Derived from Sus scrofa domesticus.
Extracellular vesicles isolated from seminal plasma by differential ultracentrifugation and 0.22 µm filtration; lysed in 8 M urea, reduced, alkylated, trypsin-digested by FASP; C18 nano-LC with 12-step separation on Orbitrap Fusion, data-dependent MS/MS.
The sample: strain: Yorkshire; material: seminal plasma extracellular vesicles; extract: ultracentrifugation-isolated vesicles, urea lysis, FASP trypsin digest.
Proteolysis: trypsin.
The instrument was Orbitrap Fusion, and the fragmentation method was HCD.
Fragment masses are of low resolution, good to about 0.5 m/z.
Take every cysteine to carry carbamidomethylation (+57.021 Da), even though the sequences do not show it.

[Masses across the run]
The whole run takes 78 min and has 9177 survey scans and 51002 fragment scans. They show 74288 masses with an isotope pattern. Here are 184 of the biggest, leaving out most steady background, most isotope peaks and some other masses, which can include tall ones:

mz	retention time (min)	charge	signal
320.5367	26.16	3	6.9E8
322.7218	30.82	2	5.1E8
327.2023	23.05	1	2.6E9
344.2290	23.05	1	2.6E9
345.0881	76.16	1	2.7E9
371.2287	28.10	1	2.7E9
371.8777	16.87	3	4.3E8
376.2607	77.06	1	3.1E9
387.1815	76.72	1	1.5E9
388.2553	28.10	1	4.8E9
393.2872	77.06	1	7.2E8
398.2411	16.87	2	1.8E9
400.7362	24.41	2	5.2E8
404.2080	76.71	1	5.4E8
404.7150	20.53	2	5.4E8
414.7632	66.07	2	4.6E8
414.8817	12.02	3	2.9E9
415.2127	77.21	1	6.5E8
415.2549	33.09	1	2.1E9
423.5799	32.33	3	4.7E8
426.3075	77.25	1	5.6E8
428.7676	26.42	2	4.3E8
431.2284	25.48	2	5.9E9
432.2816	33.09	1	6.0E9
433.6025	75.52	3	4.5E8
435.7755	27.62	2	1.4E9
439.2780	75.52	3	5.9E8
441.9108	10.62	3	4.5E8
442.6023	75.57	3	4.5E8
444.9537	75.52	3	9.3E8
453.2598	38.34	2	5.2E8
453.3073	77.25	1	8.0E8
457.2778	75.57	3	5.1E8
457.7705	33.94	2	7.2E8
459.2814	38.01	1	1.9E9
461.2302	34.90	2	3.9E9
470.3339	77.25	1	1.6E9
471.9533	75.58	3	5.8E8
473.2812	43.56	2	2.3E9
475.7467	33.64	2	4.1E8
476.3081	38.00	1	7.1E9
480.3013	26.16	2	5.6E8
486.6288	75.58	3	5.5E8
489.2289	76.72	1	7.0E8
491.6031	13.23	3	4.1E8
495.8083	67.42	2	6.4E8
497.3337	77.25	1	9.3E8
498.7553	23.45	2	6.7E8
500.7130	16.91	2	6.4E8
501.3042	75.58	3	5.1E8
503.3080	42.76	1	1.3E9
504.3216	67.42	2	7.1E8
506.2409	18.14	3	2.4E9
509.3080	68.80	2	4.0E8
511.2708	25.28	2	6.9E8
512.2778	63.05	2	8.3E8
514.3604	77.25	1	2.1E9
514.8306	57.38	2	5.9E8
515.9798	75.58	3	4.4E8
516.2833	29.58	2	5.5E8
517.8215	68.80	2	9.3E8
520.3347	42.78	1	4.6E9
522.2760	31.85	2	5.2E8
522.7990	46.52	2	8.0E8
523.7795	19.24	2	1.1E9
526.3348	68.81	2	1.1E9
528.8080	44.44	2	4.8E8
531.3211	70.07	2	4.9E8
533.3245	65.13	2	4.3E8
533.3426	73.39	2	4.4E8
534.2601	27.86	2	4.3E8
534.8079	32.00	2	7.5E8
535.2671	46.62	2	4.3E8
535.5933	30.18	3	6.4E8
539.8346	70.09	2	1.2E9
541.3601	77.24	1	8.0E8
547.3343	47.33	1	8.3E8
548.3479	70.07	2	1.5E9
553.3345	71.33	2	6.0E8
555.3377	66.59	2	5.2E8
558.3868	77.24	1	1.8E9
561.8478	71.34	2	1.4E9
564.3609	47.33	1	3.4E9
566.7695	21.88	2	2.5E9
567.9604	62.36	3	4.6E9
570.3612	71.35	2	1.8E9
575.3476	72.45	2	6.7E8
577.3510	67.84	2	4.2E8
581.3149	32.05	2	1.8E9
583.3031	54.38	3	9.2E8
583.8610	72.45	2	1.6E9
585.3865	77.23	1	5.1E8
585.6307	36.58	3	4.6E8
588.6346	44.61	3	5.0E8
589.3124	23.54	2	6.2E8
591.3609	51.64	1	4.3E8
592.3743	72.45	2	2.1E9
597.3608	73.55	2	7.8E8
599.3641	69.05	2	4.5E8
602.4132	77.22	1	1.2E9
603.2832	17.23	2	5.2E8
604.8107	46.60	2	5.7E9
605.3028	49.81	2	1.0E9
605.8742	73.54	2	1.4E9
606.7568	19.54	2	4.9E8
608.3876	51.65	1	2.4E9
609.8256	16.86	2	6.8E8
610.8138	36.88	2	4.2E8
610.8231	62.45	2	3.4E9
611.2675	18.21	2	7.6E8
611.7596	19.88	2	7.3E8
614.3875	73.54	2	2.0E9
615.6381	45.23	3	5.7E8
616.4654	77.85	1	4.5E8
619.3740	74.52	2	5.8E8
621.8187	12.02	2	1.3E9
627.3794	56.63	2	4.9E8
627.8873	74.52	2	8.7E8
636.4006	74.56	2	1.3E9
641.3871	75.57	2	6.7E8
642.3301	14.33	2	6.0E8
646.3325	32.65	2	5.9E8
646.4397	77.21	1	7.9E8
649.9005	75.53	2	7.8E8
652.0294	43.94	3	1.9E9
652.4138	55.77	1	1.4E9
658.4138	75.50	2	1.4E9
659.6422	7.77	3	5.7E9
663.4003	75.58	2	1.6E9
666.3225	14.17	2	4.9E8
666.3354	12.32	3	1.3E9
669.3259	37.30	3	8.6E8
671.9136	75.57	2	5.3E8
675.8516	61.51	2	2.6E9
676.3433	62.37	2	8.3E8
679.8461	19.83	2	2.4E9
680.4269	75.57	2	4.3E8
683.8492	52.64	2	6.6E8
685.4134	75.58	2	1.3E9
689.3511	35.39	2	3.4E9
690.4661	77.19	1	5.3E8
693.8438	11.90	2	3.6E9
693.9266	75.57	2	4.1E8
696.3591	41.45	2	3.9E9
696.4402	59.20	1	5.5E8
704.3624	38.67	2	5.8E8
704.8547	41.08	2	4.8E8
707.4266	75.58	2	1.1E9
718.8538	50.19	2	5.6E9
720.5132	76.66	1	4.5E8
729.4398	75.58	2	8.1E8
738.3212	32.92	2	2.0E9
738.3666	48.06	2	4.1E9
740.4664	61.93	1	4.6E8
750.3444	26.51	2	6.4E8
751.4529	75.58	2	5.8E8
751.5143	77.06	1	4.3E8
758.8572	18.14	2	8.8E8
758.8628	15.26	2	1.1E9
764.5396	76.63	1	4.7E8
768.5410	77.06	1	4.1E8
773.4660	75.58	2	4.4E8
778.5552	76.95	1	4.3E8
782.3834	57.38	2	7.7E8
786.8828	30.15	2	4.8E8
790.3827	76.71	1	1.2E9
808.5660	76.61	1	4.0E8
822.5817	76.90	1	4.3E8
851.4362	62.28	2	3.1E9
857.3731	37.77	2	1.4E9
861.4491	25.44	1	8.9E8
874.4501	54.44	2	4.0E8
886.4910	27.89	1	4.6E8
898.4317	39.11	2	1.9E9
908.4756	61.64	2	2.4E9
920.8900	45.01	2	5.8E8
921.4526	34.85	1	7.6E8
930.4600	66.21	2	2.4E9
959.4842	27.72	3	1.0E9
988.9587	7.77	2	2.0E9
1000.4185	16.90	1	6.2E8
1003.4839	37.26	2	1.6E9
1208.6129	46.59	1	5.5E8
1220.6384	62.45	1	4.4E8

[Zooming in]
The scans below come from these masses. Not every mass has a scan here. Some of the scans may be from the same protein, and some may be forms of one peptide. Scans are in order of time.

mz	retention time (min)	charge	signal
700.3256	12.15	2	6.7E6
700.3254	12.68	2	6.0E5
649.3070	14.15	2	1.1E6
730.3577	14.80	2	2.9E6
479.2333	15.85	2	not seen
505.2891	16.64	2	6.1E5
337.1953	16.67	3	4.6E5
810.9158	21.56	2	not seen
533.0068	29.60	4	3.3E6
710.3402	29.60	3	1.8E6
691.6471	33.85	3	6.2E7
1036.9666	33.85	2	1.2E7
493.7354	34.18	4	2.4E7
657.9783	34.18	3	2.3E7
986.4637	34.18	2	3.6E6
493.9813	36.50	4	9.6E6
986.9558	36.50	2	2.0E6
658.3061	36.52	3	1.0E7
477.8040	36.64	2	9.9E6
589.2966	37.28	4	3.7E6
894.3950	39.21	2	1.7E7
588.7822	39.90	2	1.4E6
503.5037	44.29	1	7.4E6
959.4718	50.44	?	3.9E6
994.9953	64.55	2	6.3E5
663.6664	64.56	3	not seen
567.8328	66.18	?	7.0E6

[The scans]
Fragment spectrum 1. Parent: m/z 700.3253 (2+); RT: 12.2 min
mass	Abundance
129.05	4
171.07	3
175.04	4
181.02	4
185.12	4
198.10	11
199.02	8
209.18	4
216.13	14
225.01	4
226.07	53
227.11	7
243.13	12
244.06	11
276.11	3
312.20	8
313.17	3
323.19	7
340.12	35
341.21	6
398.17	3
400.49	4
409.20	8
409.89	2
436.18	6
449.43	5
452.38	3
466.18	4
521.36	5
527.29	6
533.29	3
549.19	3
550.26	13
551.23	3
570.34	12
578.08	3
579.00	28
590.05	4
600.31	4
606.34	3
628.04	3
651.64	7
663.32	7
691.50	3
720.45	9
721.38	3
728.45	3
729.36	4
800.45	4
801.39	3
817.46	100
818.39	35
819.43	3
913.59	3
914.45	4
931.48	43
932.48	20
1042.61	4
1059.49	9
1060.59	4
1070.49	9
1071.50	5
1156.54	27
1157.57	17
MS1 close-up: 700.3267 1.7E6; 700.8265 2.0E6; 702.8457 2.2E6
Fragment annotation:
175.04 → y1+ +R
276.11 → y2+ +T
436.18 → y3+ +C
550.26 → y4+ +N
720.45 → y6+ +GI
817.46 → y7+ +P
409.20 → y7++
931.48 → y8+ +N
1059.49 → y9+ +Q
1156.54 → y10+ +P
579.00 → y10++
244.06 → b2+ +NE
533.29 → y4-NH3+
800.45 → y7-NH3+
914.45 → y8-NH3+
226.07 → b2-H2O+
323.19 → b3-H2O+
216.13 → a2+
691.50 → prec-H2O++
551.23 → y4+ isotope
721.38 → y6+ isotope
818.39 → y7+ isotope
932.48 → y8+ isotope
1060.59 → y9+ isotope
1157.57 → y10+ isotope
Rank 1: NEPQNPGINCTR
ID confidence: high, 99%
Also possible: nothing close

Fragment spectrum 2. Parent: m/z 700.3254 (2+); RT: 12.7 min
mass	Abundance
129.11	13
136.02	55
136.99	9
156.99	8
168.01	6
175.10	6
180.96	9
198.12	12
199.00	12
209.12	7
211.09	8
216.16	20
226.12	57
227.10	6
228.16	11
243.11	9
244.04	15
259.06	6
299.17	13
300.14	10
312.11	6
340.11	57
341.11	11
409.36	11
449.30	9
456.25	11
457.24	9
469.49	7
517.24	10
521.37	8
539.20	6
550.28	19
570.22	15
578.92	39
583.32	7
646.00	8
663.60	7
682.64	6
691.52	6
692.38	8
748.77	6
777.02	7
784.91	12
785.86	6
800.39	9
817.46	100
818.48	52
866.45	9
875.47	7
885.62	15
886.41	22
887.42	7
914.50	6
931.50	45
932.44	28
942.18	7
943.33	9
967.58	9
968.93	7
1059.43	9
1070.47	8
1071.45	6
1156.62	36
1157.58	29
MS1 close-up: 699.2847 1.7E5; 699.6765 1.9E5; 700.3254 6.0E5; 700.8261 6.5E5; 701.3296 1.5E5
The same precursor as scan 1. The peaks in common include that scan's y1+, y4+, y7+, y7++, y8+, y9+, y10+ and y10++.
Fragment annotation:
175.10 → y1+ +R
550.28 → y4+ +NCT
817.46 → y7+ +PGI
409.36 → y7++
931.50 → y8+ +N
1059.43 → y9+ +Q
1156.62 → y10+ +P
578.92 → y10++
244.04 → b2+ +NE
583.32 → b5+ +PQN
800.39 → y7-NH3+
914.50 → y8-NH3+
521.37 → y9-H2O++
226.12 → b2-H2O+
216.16 → a2+
691.52 → prec-H2O++
818.48 → y7+ isotope
932.44 → y8+ isotope
1157.58 → y10+ isotope
Rank 1: NEPQNPGINCTR
ID confidence: high, 99%
Also possible: nothing close

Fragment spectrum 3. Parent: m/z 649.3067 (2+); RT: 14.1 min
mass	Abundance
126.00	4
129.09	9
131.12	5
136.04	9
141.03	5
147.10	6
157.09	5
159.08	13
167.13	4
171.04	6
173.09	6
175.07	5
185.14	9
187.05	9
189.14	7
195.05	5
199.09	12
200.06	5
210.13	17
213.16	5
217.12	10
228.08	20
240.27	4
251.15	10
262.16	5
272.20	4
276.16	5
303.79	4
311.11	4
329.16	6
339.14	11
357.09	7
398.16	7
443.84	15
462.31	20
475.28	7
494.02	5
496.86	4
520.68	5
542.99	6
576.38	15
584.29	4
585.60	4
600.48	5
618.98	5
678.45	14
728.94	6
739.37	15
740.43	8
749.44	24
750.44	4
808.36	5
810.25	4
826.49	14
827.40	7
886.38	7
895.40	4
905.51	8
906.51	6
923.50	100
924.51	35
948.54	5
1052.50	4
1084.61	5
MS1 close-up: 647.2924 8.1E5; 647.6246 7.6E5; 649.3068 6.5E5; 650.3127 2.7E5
Fragment annotation:
175.07 → y1+ +R
475.28 → y4+ +SVN
576.38 → y5+ +T
739.37 → y6+ +Y
826.49 → y7+ +S
923.50 → y8+ +P
462.31 → y8++
1052.50 → y9+ +E
159.08 → b2+ +GT
157.09 → y1-H2O+
272.20 → y2-NH3+
808.36 → y7-H2O+
905.51 → y8-H2O+
141.03 → b2-H2O+
228.08 → b3-H2O+
357.09 → b4-H2O+
131.12 → a2+
136.04 → Y immonium
740.43 → y6+ isotope
827.40 → y7+ isotope
924.51 → y8+ isotope
Rank 1: GTSEPSYTSVNR
ID confidence: high, 99%
Also possible: nothing close

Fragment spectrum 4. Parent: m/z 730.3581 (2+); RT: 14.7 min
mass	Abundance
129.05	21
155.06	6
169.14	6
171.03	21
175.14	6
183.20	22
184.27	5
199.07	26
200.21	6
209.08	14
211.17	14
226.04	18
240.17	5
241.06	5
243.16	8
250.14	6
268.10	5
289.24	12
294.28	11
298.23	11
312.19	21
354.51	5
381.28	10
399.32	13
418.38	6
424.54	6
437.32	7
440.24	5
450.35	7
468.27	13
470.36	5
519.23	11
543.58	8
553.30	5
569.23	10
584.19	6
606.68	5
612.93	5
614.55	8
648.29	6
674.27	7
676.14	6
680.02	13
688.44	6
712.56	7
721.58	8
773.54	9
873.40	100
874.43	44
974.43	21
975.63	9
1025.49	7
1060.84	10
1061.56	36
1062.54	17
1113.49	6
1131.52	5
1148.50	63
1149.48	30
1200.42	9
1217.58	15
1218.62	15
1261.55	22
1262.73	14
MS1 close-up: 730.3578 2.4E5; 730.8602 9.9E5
Fragment annotation:
175.14 → y1+ +R
289.24 → y3+ +GG
418.38 → y4+ +E
519.23 → y5+ +T
648.29 → y6+ +E
873.40 → y8+ +PQ
437.32 → y8++
974.43 → y9+ +T
1061.56 → y10+ +S
1148.50 → y11+ +S
1261.55 → y12+ +L
680.02 → y13++ +P
199.07 → b2+ +TP
312.19 → b3+ +L
399.32 → b4+ +S
1131.52 → y11-NH3+
381.28 → b4-H2O+
468.27 → b5-H2O+
569.23 → b6-H2O+
1025.49 → b10-NH3+
171.03 → a2+
721.58 → prec-H2O++
874.43 → y8+ isotope
975.63 → y9+ isotope
1062.54 → y10+ isotope
1149.48 → y11+ isotope
1262.73 → y12+ isotope
Rank 1: TPLSSTPQETEGGR
ID confidence: high, 99%
Also possible: nothing close

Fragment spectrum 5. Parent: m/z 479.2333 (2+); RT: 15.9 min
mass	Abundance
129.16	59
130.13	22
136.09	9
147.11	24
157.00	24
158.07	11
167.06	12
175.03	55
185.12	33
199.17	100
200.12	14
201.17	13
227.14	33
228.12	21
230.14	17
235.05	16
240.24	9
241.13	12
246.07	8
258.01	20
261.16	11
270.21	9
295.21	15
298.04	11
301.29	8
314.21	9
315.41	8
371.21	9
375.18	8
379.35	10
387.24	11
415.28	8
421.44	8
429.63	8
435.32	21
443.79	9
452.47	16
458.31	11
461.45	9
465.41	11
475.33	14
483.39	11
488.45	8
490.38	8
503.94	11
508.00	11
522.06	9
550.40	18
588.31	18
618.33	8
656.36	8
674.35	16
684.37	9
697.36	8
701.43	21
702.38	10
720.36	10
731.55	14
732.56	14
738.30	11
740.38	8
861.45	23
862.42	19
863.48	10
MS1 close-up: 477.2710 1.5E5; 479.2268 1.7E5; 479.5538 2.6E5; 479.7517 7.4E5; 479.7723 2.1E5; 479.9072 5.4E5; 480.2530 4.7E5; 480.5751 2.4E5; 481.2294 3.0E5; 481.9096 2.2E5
Fragment annotation:
147.11 → y1+ +K
261.16 → y2+ +N
415.28 → y7++
301.29 → b3+ +QAT
697.36 → b6+ +QMH
129.16 → y1-H2O+
740.38 → y6-H2O+
Rank 1: QATQMHNK
ID confidence: medium, 65%
Also possible: nothing close

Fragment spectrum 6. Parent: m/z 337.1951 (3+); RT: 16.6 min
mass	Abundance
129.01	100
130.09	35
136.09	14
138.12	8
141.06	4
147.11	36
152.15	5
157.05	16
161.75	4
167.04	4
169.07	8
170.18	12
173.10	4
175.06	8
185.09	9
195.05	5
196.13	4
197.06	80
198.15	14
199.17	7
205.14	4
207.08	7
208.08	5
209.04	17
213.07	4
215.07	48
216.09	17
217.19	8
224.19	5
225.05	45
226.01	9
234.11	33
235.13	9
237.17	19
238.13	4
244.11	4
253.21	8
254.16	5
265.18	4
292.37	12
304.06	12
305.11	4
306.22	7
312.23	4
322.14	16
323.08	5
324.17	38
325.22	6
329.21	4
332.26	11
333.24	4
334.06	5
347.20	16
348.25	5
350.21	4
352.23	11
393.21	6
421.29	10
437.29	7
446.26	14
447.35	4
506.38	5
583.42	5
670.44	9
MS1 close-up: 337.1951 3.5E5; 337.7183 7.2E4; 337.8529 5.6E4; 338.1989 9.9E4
Fragment annotation:
147.11 → y1+ +K
234.11 → y2+ +S
347.20 → y3+ +L
446.26 → y4+ +V
583.42 → y5+ +H
292.37 → y5++
670.44 → y6+ +S
332.26 → b6++
129.01 → y1-H2O+
329.21 → y3-H2O+
225.05 → b2-H2O+
322.14 → b3-H2O+
215.07 → a2+
312.23 → a3+
447.35 → y4+ isotope
Rank 1: EIPSHVLSK
ID confidence: fairly high, 95%
Also possible: nothing close

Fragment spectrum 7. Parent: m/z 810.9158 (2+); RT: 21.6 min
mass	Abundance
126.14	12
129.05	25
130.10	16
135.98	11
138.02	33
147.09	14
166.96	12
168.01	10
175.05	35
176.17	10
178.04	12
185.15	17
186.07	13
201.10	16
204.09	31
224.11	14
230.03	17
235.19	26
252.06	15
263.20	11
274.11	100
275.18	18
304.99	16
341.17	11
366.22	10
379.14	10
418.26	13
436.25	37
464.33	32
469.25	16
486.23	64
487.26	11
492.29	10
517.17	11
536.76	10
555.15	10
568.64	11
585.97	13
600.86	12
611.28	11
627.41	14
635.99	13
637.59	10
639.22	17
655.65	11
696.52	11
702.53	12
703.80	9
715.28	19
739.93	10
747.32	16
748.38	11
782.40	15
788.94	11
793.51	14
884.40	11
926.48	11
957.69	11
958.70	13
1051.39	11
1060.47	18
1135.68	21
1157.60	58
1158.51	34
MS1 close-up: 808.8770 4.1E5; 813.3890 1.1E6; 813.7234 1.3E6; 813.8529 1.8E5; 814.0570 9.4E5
Fragment annotation:
175.05 → y1+ +R
274.11 → y2+ +V
486.23 → y4+ +PD
1060.47 → y9+
1157.60 → y10+ +P
464.33 → b4+
793.51 → b7+ +PTM
1135.68 → b10+ +VQD
469.25 → y4-NH3+
185.15 → a2+
436.25 → a4+
487.26 → y4+ isotope
1158.51 → y10+ isotope
Rank 1: IVNHPTMVQDPDVR
ID confidence: fairly high, 85%
Also possible: nothing close

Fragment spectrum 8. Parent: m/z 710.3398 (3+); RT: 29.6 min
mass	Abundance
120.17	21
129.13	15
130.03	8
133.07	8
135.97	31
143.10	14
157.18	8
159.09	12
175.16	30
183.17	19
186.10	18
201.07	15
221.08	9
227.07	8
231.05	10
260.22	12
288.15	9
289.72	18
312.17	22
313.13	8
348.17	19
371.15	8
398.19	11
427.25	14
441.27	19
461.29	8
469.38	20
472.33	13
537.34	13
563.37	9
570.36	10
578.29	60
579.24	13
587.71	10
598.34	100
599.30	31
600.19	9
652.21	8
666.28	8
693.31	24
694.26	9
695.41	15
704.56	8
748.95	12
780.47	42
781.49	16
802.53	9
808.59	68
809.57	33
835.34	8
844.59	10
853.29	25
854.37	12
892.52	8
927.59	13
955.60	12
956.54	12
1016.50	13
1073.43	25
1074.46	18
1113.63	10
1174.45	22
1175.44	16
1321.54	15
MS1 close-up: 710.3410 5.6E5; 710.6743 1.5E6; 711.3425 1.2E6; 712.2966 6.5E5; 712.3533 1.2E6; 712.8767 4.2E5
Fragment annotation:
175.16 → y1+ +R
312.17 → y2+ +H
441.27 → y3+ +E
221.08 → y3++
578.29 → y4+ +H
289.72 → y4++
693.31 → y5+ +N(deam)
853.29 → y6+ +C
427.25 → y6++
1016.50 → y7+ +Y
1073.43 → y8+ +G
537.34 → y8++
1174.45 → y9+ +T
587.71 → y9++
1321.54 → y10+ +F
398.19 → b4+
598.34 → b6+ +AE
695.41 → b7+ +P
348.17 → b7++
808.59 → b8+ +L
955.60 → b9+ +F
1113.63 → b11+ +TG
835.34 → y6-H2O+
129.13 → a1+
186.10 → a2+
570.36 → a6+
780.47 → a8+
469.38 → b5+ or b9-H2O++
704.56 → prec-H2O+++
120.17 → F immonium
135.97 → Y immonium
579.24 → y4+ isotope
599.30 → b6+ isotope
694.26 → y5+ isotope
809.57 → b8+ isotope
854.37 → y6+ isotope
1074.46 → y8+ isotope
1175.44 → y9+ isotope
Rank 1: RGIAAEPLFTGYCN(deam)HEHR
ID confidence: high, 99%
Also possible: nothing close

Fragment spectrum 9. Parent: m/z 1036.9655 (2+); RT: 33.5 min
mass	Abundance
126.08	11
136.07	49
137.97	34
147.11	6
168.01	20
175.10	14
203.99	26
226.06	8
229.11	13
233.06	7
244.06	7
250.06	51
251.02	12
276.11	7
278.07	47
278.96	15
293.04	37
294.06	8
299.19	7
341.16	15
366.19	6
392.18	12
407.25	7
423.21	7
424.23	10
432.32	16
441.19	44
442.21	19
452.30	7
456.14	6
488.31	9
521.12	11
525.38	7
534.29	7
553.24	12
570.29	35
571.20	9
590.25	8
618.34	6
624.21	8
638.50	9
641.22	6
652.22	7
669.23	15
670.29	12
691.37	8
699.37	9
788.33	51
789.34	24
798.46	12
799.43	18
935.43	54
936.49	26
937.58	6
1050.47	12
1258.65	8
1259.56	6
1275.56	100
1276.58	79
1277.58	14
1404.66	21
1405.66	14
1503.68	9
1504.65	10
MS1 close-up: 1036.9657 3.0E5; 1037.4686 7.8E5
Fragment annotation:
175.10 → y1+ +R
432.32 → y3+ +KE
691.37 → y6+ +GSD
788.33 → y7+ +P
935.43 → y8+ +F
1050.47 → y9+ +D
590.25 → y10++ +Q
1275.56 → y11+ +P
638.50 → y11++
1404.66 → y12+ +E
1503.68 → y13+ +V
278.07 → b2+ +NY
441.19 → b3+ +Y
570.29 → b4+ +E
669.23 → b5+ +V
798.46 → b6+ +E
1258.65 → y11-NH3+
423.21 → b3-H2O+
424.23 → b3-NH3+
553.24 → b4-NH3+
652.22 → b5-NH3+
250.06 → a2+
641.22 → a5+
136.07 → Y immonium
571.20 → b4+ isotope
789.34 → y7+ isotope
936.49 → y8+ isotope
1259.56 → y11-NH3+ isotope
1276.58 → y11+ isotope
1405.66 → y12+ isotope
1504.65 → y13+ isotope
Rank 1: NYYEVEPQDFPGSDKER
ID confidence: high, 99%
Also possible: nothing close

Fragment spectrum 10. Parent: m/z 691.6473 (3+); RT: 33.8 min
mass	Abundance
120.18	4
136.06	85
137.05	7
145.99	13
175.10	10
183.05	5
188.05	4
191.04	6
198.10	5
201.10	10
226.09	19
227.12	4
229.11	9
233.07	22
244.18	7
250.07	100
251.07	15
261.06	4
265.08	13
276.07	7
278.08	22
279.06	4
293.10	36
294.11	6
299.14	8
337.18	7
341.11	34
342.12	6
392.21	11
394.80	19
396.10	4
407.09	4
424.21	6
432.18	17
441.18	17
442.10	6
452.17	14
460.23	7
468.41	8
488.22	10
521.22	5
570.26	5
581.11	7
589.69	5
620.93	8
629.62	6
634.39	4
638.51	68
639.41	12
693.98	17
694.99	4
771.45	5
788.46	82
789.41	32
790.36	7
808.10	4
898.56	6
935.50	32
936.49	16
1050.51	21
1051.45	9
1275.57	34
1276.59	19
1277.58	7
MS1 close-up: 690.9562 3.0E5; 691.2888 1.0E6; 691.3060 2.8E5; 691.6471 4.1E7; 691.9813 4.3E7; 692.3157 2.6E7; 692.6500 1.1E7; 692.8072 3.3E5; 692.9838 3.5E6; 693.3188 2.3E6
Same neutral mass as scan 9, in a different charge state and at about the same time. Shared peaks include scan 9's b4+, y1+, y3+, y7+, y8+, y9+, y11+ and y11++.
Fragment annotation:
175.10 → y1+ +R
432.18 → y3+ +KE
788.46 → y7+
394.80 → y7++
935.50 → y8+ +F
468.41 → y8++
1050.51 → y9+ +D
589.69 → y10++ +Q
1275.57 → y11+ +P
638.51 → y11++
898.56 → y15++
278.08 → b2+ +NY
441.18 → b3+ +Y
570.26 → b4+ +E
771.45 → y7-NH3+
693.98 → y12-H2O++
261.06 → b2-NH3+
424.21 → b3-NH3+
250.07 → a2+
120.18 → F immonium
136.06 → Y immonium
442.10 → b3+ isotope
789.41 → y7+ isotope
936.49 → y8+ isotope
1051.45 → y9+ isotope
1276.59 → y11+ isotope
Rank 1: NYYEVEPQDFPGSDKER
ID confidence: high, 99%
Also possible: nothing close

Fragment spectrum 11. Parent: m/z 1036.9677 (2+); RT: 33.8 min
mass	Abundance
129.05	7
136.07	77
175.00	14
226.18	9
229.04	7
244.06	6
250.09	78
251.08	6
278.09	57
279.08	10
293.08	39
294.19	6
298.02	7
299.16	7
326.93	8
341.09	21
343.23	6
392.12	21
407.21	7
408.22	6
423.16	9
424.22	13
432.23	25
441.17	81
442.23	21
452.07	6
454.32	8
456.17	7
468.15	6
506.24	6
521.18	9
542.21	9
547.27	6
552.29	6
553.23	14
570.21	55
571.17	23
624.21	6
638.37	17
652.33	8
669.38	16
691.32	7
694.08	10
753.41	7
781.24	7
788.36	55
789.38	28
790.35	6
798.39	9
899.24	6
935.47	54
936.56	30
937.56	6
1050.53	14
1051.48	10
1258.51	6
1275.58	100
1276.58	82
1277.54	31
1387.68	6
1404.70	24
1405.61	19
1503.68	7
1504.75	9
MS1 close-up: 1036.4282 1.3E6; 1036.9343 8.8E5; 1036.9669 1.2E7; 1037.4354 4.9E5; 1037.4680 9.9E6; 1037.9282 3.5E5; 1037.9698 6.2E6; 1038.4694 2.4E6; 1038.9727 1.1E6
The same neutral mass as scan 10, at another charge and at about the same time. Recurring here: scan 10's y1+, y3+, y7+, y8+, y8++, y9+, y11+ and y11++.
Fragment annotation:
175.00 → y1+ +R
432.23 → y3+ +KE
547.27 → y4+ +D
691.32 → y6+ +GS
788.36 → y7+ +P
935.47 → y8+ +F
468.15 → y8++
1050.53 → y9+ +D
1275.58 → y11+ +PQ
638.37 → y11++
1404.70 → y12+ +E
1503.68 → y13+ +V
278.09 → b2+ +NY
441.17 → b3+ +Y
570.21 → b4+ +E
669.38 → b5+ +V
798.39 → b6+ +E
1258.51 → y11-NH3+
1387.68 → y12-NH3+
423.16 → b3-H2O+
424.22 → b3-NH3+
552.29 → b4-H2O+
553.23 → b4-NH3+
652.33 → b5-NH3+
781.24 → b6-NH3+
250.09 → a2+
542.21 → a4+
136.07 → Y immonium
442.23 → b3+ isotope
571.17 → b4+ isotope
789.38 → y7+ isotope
936.56 → y8+ isotope
1051.48 → y9+ isotope
1276.58 → y11+ isotope
1405.61 → y12+ isotope
Rank 1: NYYEVEPQDFPGSDKER
ID confidence: high, 99%
Also possible: nothing close

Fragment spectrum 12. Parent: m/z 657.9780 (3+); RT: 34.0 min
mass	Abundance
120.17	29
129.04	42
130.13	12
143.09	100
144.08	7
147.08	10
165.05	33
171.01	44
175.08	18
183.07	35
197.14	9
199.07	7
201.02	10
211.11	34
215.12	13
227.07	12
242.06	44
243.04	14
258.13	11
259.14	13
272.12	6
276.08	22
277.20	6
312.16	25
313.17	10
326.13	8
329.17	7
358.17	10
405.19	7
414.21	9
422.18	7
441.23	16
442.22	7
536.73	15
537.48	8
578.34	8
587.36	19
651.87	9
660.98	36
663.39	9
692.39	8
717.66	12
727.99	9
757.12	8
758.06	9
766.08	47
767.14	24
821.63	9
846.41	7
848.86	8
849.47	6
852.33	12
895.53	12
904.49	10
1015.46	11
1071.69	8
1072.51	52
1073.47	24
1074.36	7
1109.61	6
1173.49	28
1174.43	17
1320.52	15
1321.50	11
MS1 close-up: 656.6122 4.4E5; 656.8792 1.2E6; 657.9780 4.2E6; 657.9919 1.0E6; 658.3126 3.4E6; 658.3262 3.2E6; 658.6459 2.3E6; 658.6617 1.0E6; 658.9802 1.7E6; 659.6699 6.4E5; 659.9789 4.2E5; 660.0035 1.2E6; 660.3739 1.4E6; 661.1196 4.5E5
Relative to scan 8, the neutral mass is about 157.09 Da lighter. Shared peaks include that scan's y1+, y2+, y3+, y4+ and y9++.
Fragment annotation:
175.08 → y1+ +R
312.16 → y2+ +H
441.23 → y3+ +E
578.34 → y4+ +H
692.39 → y5+ +N
852.33 → y6+ +C
1015.46 → y7+ +Y
1072.51 → y8+ +G
536.73 → y8++
358.17 → y8+++
1173.49 → y9+ +T
587.36 → y9++
1320.52 → y10+ +F
660.98 → y10++
717.66 → y11++ +L
766.08 → y12++ +P
171.01 → b2+ +GI
242.06 → b3+ +A
143.09 → a2+
414.21 → a5+
120.17 → F immonium
1073.47 → y8+ isotope
1174.43 → y9+ isotope
1321.50 → y10+ isotope
Rank 1: GIAAEPLFTGYCNHEHR
ID confidence: high, 99%
Also possible: nothing close

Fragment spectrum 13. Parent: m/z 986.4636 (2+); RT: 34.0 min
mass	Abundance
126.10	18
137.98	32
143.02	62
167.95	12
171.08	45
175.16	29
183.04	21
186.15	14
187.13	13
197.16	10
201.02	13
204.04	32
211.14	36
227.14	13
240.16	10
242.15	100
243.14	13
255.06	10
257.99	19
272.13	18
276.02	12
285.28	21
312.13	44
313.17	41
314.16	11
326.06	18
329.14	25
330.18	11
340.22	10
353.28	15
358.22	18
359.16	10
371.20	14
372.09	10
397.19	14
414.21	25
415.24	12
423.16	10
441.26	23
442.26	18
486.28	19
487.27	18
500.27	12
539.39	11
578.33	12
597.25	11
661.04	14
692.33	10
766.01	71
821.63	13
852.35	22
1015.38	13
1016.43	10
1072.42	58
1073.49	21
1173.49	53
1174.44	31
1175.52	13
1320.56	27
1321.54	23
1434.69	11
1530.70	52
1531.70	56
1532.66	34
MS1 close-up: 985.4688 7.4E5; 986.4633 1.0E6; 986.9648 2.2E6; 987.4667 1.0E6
The same neutral mass as scan 12, in a different charge state and at about the same time. Recurring here: scan 12's y5+, y6+, y7+, y8+, y9+, y10+, y10++ and y12++.
Fragment annotation:
175.16 → y1+ +R
312.13 → y2+ +H
441.26 → y3+ +E
578.33 → y4+ +H
692.33 → y5+ +N
852.35 → y6+ +C
1015.38 → y7+ +Y
1072.42 → y8+ +G
1173.49 → y9+ +T
1320.56 → y10+ +F
661.04 → y10++
1530.70 → y12+ +PL
766.01 → y12++
171.08 → b2+ +GI
242.15 → b3+ +A
442.26 → b5+ +AE
539.39 → b6+ +P
1531.70 → b14+
423.16 → y3-H2O+
143.02 → a2+
285.28 → a4+
414.21 → a5+
1016.43 → y7+ isotope
1073.49 → y8+ isotope
1174.44 → y9+ isotope
1321.54 → y10+ isotope
1532.66 → b14+ isotope
Rank 1: GIAAEPLFTGYCNHEHR
ID confidence: high, 99%
Also possible: nothing close

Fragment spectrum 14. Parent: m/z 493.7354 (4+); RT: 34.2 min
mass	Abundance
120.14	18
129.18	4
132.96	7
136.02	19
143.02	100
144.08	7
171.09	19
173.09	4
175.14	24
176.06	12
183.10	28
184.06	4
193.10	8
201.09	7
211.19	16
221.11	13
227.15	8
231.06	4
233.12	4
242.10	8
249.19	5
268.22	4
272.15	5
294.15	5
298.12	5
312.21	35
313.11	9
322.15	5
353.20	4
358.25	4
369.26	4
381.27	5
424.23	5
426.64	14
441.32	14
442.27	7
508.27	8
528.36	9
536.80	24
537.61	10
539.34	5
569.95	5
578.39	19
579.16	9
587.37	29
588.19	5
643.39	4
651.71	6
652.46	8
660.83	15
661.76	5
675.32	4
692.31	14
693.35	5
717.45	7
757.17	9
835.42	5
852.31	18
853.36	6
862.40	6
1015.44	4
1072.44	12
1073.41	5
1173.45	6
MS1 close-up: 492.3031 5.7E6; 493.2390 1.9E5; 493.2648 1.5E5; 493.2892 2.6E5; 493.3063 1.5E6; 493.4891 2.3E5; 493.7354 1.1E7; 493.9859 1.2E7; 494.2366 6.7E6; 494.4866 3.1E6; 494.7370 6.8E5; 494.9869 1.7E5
The same neutral mass as scan 13, at another charge and at about the same time. Recurring here: that scan's y2+, y3+, y5+, y6+, y7+, y8+, y9+ and y10++.
Fragment annotation:
175.14 → y1+ +R
312.21 → y2+ +H
441.32 → y3+ +E
221.11 → y3++
692.31 → y5+ +NH
852.31 → y6+ +C
426.64 → y6++
1015.44 → y7+ +Y
508.27 → y7++
1072.44 → y8+ +G
536.80 → y8++
1173.45 → y9+ +T
587.37 → y9++
660.83 → y10++ +F
717.45 → y11++ +L
171.09 → b2+ +GI
242.10 → b3+ +A
539.34 → b6+ +AEP
652.46 → b7+ +L
294.15 → y2-H2O+
675.32 → y5-NH3+
835.42 → y6-NH3+
143.02 → a2+
578.39 → y4+ or y9-H2O++
120.14 → F immonium
136.02 → Y immonium
693.35 → y5+ isotope
853.36 → y6+ isotope
1073.41 → y8+ isotope
Rank 1: GIAAEPLFTGYCNHEHR
ID confidence: high, 99%
Also possible: nothing close

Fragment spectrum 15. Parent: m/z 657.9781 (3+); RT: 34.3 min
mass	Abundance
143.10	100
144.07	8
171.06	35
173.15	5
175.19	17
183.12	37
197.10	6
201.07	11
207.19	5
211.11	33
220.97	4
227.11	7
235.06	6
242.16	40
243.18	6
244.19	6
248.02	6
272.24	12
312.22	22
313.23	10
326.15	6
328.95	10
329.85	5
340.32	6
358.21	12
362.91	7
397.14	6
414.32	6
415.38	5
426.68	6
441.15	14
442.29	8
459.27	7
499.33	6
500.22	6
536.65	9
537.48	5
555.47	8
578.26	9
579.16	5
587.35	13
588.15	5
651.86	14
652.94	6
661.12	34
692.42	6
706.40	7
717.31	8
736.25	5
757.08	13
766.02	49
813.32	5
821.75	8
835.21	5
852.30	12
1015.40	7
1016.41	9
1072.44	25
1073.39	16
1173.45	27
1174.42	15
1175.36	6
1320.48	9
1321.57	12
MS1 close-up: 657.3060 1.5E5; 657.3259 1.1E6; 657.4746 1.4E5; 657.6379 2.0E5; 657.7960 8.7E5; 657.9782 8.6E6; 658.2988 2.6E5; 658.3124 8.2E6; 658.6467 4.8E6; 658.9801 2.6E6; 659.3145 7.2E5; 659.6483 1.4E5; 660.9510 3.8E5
The same neutral mass as scan 14, at another charge and at about the same time. Recurring here: that scan's y6++, y7+, y8+, y8++, y9+, y9++, y10++ and y11++.
Fragment annotation:
175.19 → y1+ +R
312.22 → y2+ +H
441.15 → y3+ +E
578.26 → y4+ +H
692.42 → y5+ +N
852.30 → y6+ +C
426.68 → y6++
1015.40 → y7+ +Y
1072.44 → y8+ +G
536.65 → y8++
358.21 → y8+++
1173.45 → y9+ +T
587.35 → y9++
1320.48 → y10+ +F
661.12 → y10++
717.31 → y11++ +L
766.02 → y12++ +P
171.06 → b2+ +GI
242.16 → b3+ +A
143.10 → a2+
1073.39 → y8+ isotope
1174.42 → y9+ isotope
Rank 1: GIAAEPLFTGYCNHEHR
ID confidence: high, 99%
Also possible: nothing close

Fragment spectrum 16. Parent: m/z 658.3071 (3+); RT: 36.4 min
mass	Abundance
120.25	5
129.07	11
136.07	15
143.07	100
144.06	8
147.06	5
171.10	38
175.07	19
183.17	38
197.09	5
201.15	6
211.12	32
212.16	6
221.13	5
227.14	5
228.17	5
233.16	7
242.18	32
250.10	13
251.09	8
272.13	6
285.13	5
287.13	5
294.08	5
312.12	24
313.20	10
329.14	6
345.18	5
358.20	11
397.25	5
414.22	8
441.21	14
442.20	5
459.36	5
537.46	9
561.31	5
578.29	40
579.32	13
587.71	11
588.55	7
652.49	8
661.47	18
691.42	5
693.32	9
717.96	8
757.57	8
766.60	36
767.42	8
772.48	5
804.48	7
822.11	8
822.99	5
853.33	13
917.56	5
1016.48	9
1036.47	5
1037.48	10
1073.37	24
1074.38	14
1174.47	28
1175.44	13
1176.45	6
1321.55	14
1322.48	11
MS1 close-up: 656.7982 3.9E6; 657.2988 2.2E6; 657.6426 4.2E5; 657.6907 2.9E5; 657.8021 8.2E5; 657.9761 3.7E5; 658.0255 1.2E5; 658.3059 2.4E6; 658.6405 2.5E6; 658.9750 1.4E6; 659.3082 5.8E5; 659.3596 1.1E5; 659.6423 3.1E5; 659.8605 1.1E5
Against scan 13, the neutral mass is about 0.99 Da heavier. Shared peaks include scan 13's b2+, b3+, y1+, y2+, y3+, y4+ and y10++.
Fragment annotation:
175.07 → y1+ +R
312.12 → y2+ +H
441.21 → y3+ +E
221.13 → y3++
578.29 → y4+ +H
693.32 → y5+ +N(deam)
853.33 → y6+ +C
1016.48 → y7+ +Y
1073.37 → y8+ +G
537.46 → y8++
1174.47 → y9+ +T
587.71 → y9++
1321.55 → y10+ +F
661.47 → y10++
717.96 → y11++ +L
766.60 → y12++ +P
171.10 → b2+ +GI
242.18 → b3+ +A
294.08 → y2-H2O+
143.07 → a2+
414.22 → a5+
136.07 → Y immonium
579.32 → y4+ isotope
1074.38 → y8+ isotope
1175.44 → y9+ isotope
1322.48 → y10+ isotope
Rank 1: GIAAEPLFTGYCN(deam)HEHR
ID confidence: high, 98%
Also possible: nothing close

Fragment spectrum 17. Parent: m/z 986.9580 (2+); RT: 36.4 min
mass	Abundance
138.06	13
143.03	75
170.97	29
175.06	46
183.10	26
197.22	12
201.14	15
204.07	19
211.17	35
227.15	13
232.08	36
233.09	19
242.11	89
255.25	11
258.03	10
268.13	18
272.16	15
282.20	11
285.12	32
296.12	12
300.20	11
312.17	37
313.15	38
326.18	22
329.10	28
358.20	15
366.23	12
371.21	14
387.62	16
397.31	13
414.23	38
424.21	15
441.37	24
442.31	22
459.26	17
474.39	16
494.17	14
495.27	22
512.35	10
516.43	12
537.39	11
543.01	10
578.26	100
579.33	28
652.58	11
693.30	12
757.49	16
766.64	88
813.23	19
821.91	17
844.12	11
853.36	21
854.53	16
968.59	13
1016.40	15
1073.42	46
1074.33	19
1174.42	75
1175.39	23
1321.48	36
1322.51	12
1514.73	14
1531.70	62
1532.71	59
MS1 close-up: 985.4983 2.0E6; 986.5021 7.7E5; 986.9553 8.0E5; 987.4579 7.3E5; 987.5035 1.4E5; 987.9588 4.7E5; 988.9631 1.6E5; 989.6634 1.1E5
The same neutral mass as scan 16, in a different charge state and at about the same time. Recurring here: that scan's y4+, y5+, y6+, y7+, y8+, y8++, y9+ and y10+.
Fragment annotation:
175.06 → y1+ +R
312.17 → y2+ +H
578.26 → y4+ +HE
693.30 → y5+ +N(deam)
853.36 → y6+ +C
1016.40 → y7+ +Y
1073.42 → y8+ +G
537.39 → y8++
1174.42 → y9+ +T
1321.48 → y10+ +F
1531.70 → y12+ +PL
170.97 → b2+ +GI
242.11 → b3+ +A
313.15 → b4+ +A
757.49 → y12-H2O++
296.12 → b4-NH3+
1514.73 → b14-H2O+
143.03 → a2+
414.23 → a5+
424.21 → b5-H2O+ or y3-NH3+
766.64 → y12++ or b14++
579.33 → y4+ isotope
1074.33 → y8+ isotope
1175.39 → y9+ isotope
1322.51 → y10+ isotope
Rank 1: GIAAEPLFTGYCN(deam)HEHR
ID confidence: high, 98%
Also possible: nothing close

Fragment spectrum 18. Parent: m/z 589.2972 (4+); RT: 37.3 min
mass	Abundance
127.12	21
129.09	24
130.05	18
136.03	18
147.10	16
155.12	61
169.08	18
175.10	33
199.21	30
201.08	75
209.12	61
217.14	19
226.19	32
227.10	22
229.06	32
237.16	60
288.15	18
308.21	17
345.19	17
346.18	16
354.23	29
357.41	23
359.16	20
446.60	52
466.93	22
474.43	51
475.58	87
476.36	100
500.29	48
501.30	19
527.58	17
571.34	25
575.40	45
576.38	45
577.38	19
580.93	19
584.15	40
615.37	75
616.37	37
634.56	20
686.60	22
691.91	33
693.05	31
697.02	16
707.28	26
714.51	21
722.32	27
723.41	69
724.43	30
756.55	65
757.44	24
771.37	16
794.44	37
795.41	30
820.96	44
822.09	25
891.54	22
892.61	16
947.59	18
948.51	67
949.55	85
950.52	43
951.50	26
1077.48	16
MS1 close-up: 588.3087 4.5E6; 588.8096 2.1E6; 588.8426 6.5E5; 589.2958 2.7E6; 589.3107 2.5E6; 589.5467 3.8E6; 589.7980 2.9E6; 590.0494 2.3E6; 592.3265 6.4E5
Fragment annotation: none made
Rank 1: unknown

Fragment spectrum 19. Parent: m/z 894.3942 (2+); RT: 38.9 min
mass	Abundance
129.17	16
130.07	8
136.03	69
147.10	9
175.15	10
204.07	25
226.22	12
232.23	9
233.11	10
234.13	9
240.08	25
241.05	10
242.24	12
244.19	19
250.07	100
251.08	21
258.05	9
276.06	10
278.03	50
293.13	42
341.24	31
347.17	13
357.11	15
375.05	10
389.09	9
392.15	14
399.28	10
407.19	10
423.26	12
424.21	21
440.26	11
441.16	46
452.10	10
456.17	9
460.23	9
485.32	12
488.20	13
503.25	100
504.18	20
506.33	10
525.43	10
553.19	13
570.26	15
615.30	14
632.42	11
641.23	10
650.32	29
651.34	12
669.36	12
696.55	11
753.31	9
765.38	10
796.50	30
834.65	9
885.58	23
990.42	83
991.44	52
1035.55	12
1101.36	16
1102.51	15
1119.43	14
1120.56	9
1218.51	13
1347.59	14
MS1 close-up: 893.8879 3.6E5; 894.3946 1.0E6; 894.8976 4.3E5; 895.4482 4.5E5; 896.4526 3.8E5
Relative to scan 9, the neutral mass is about 285.14 Da lighter. Recurring here: that scan's b2+, b3+, b4+ and b5+. Shifted by that mass: that scan's y3+ to 147.10 (y1+ here), y7+ to 503.25 (y5+ here), y8+ to 650.32 (y6+ here), y9+ to 765.38 (y7+ here), y11+ to 990.42 (y9+ here).
Fragment annotation:
147.10 → y1+ +K
503.25 → y5+
650.32 → y6+ +F
765.38 → y7+ +D
990.42 → y9+ +PQ
1119.43 → y10+ +E
1218.51 → y11+ +V
1347.59 → y12+ +E
278.03 → b2+ +NY
441.16 → b3+ +Y
570.26 → b4+ +E
669.36 → b5+ +V
129.17 → y1-H2O+
424.21 → b3-NH3+
553.19 → b4-NH3+
250.07 → a2+
641.23 → a5+
885.58 → prec-H2O++
136.03 → Y immonium
504.18 → y5+ isotope
991.44 → y9+ isotope
1120.56 → y10+ isotope
Rank 1: NYYEVEPQDFPGSDK
ID confidence: high, 99%
Also possible: nothing close

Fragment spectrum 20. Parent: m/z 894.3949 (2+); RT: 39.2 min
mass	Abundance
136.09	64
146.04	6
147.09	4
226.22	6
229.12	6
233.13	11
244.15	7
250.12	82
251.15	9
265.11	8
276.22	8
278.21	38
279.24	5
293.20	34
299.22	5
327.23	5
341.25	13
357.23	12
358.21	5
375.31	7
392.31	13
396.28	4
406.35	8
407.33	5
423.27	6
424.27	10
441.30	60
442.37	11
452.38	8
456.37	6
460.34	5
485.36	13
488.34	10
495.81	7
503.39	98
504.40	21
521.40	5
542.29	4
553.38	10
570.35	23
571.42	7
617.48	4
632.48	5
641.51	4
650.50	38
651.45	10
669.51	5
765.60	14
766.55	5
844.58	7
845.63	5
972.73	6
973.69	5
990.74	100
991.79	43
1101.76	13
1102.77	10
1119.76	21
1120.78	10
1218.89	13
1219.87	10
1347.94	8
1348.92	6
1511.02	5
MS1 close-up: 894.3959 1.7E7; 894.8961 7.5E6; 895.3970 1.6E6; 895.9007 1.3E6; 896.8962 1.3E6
Same precursor as scan 19 and at about the same time. Shared peaks include that scan's b5+, y5+, y6+, y7+, y9+, y10+, y11+ and y12+.
Fragment annotation:
406.35 → y4+
503.39 → y5+ +P
650.50 → y6+ +F
765.60 → y7+ +D
990.74 → y9+ +PQ
495.81 → y9++
1119.76 → y10+ +E
1218.89 → y11+ +V
1347.94 → y12+ +E
1511.02 → y13+ +Y
278.21 → b2+ +NY
441.30 → b3+ +Y
570.35 → b4+ +E
669.51 → b5+ +V
244.15 → y2-H2O+
485.36 → y5-H2O+
632.48 → y6-H2O+
972.73 → y9-H2O+
1101.76 → y10-H2O+
423.27 → b3-H2O+
424.27 → b3-NH3+
553.38 → b4-NH3+
250.12 → a2+
542.29 → a4+
641.51 → a5+
136.09 → Y immonium
442.37 → b3+ isotope
504.40 → y5+ isotope
571.42 → b4+ isotope
766.55 → y7+ isotope
991.79 → y9+ isotope
1102.77 → y10-H2O+ isotope
1120.78 → y10+ isotope
1219.87 → y11+ isotope
1348.92 → y12+ isotope
Rank 1: NYYEVEPQDFPGSDK
ID confidence: high, 99%
Also possible: nothing close

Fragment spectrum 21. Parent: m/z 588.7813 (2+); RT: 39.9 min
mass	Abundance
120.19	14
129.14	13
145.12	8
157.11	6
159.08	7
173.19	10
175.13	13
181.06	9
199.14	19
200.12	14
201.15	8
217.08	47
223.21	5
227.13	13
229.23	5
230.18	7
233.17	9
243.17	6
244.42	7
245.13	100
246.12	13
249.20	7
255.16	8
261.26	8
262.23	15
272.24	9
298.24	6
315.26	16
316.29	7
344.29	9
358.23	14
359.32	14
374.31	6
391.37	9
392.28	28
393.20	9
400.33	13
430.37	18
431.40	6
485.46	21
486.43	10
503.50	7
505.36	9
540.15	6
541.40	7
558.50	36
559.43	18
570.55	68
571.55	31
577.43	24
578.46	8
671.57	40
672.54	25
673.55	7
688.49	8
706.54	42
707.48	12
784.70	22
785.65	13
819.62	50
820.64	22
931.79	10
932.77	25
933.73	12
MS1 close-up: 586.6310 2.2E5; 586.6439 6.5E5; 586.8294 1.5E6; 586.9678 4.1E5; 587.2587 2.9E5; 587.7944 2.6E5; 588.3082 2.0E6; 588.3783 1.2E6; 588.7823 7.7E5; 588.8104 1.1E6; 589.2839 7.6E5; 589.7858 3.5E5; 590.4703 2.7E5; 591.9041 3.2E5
Fragment annotation:
175.13 → y1+ +R
262.23 → y2+ +S
391.37 → y3+ +E
577.43 → y4+ +W
706.54 → y5+ +E
819.62 → y6+ +I
932.77 → y7+ +I
245.13 → b2+ +DE
358.23 → b3+ +I
157.11 → y1-H2O+
244.42 → y2-H2O+
374.31 → y3-NH3+
688.49 → y5-H2O+
227.13 → b2-H2O+
217.08 → a2+
159.08 → W immonium
578.46 → y4+ isotope
707.48 → y5+ isotope
820.64 → y6+ isotope
933.73 → y7+ isotope
Rank 1: DEIIEWESR
ID confidence: high, 99%
Also possible: nothing close

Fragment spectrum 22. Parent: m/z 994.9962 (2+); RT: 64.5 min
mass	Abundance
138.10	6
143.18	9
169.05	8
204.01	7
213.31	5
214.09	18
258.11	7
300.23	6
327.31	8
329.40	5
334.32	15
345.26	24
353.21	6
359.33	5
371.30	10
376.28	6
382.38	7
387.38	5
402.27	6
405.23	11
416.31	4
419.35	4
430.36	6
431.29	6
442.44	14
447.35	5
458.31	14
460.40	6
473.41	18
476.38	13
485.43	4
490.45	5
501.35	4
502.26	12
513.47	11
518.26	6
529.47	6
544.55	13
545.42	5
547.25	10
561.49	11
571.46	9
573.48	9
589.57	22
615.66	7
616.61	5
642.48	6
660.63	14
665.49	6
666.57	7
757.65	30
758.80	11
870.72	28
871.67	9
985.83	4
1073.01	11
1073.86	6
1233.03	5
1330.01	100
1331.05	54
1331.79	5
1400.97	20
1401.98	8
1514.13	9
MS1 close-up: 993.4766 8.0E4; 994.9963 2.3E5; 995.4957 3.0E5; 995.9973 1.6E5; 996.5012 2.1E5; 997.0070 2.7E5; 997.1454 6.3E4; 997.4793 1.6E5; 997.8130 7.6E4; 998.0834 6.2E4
Fragment annotation:
345.26 → y3+ +AVR
460.40 → y4+ +D
573.48 → y5+ +L
870.72 → y8+ +LPS
985.83 → y9+ +D
1073.01 → y10+ +S
1330.01 → y12+ +PC
1400.97 → y13+ +A
1514.13 → y14+ +L
143.18 → b2+ +AA
214.09 → b3+ +A
476.38 → b5+ +FD
589.57 → b6+ +L
327.31 → y3-H2O+
442.44 → y4-H2O+
458.31 → b5-H2O+
571.46 → b6-H2O+
561.49 → a6+
660.63 → y6+ or b7+
757.65 → y7+ or b8+
871.67 → y8+ isotope
1073.86 → y10+ isotope
1331.05 → y12+ isotope
1401.98 → y13+ isotope
Rank 1: AAAFDLAPCSDLPSLDAVR
ID confidence: high, 99%
Also possible: nothing close

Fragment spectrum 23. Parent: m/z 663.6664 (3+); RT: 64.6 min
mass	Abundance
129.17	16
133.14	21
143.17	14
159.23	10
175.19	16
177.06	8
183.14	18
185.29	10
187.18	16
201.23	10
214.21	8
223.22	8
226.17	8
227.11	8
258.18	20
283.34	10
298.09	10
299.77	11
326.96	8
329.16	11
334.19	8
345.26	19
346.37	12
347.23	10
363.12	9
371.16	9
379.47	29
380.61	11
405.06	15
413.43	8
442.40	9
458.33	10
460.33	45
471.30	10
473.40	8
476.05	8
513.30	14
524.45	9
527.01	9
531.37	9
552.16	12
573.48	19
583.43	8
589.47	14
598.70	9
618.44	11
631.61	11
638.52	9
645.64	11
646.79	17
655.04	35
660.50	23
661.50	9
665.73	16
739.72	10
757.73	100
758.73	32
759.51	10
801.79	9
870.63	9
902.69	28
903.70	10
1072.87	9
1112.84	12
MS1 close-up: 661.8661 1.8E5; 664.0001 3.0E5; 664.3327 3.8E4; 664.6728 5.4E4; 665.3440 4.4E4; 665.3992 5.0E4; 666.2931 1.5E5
The same neutral mass as scan 22, in a different charge state and at about the same time. Shared peaks include scan 22's b2+, b3+, b6+, y3+, y4+, y5+ and y8+.
Fragment annotation:
175.19 → y1+ +R
345.26 → y3+ +AV
460.33 → y4+ +D
573.48 → y5+ +L
870.63 → y8+ +LPS
757.73 → y14++
143.17 → b2+ +AA
214.21 → b3+ +A
589.47 → b6+ +FDL
442.40 → y4-H2O+
458.33 → b5-H2O+
379.47 → y7++ or b8++
660.50 → y6+ or b7+
665.73 → y12++ or b13++
Rank 1: AAAFDLAPCSDLPSLDAVR
ID confidence: high, 99%
Also possible: nothing close

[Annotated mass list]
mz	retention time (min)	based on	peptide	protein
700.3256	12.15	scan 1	NEPQNPGINCTR	RAB5A
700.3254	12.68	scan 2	NEPQNPGINCTR	RAB5A
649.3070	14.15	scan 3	GTSEPSYTSVNR	UPK3A
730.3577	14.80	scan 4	TPLSSTPQETEGGR	UPK3A
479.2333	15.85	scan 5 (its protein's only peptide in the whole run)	QATQMHNK (uncertain)	FRYL, if the peptide is right (rests on one peptide)
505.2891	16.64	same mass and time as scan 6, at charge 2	EIPSHVLSK	Elongin-C (A0A8D0TNC6)
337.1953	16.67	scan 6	EIPSHVLSK	Elongin-C (A0A8D0TNC6)
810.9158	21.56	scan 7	IVNHPTMVQDPDVR	SNX1
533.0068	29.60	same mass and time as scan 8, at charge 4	RGIAAEPLFTGYCN(deam)HEHR	HEXB
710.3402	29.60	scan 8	RGIAAEPLFTGYCN(deam)HEHR	HEXB
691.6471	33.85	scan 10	NYYEVEPQDFPGSDKER	HEXB
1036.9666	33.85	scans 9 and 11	NYYEVEPQDFPGSDKER	HEXB
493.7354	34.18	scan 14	GIAAEPLFTGYCNHEHR	HEXB
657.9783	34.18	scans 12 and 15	GIAAEPLFTGYCNHEHR	HEXB
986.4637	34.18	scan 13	GIAAEPLFTGYCNHEHR	HEXB
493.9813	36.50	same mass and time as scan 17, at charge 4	GIAAEPLFTGYCN(deam)HEHR	HEXB
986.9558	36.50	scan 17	GIAAEPLFTGYCN(deam)HEHR	HEXB
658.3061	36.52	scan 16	GIAAEPLFTGYCN(deam)HEHR	HEXB
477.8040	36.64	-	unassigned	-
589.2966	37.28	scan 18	unassigned	-
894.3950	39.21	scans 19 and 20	NYYEVEPQDFPGSDK	HEXB
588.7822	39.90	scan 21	DEIIEWESR	SNX1
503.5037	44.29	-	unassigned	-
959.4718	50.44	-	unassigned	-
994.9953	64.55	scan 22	AAAFDLAPCSDLPSLDAVR	UPK3A
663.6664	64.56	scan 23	AAAFDLAPCSDLPSLDAVR	UPK3A
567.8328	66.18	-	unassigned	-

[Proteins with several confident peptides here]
- Scans 3, 4, 22 and 23: 3 peptides of Uroplakin 3A (UPK3A, A0A4X1W3H8). These scans cover residues 85-98, 104-122 and 260-271 of its 287 residues.
- Scans 7 and 21: 2 peptides of Sorting nexin-1 (SNX1, A0A8D0WF32). These scans cover residues 266-279 and 468-476 of its 539 residues.
- Scans 8, 9, 10, 11, 12, 13, 14, 15, 16, 17, 19 and 20: 4 peptides of Beta-hexosaminidase subunit beta (HEXB, Q29548). These scans cover residues 436-452 and 513-530 of its 531 residues.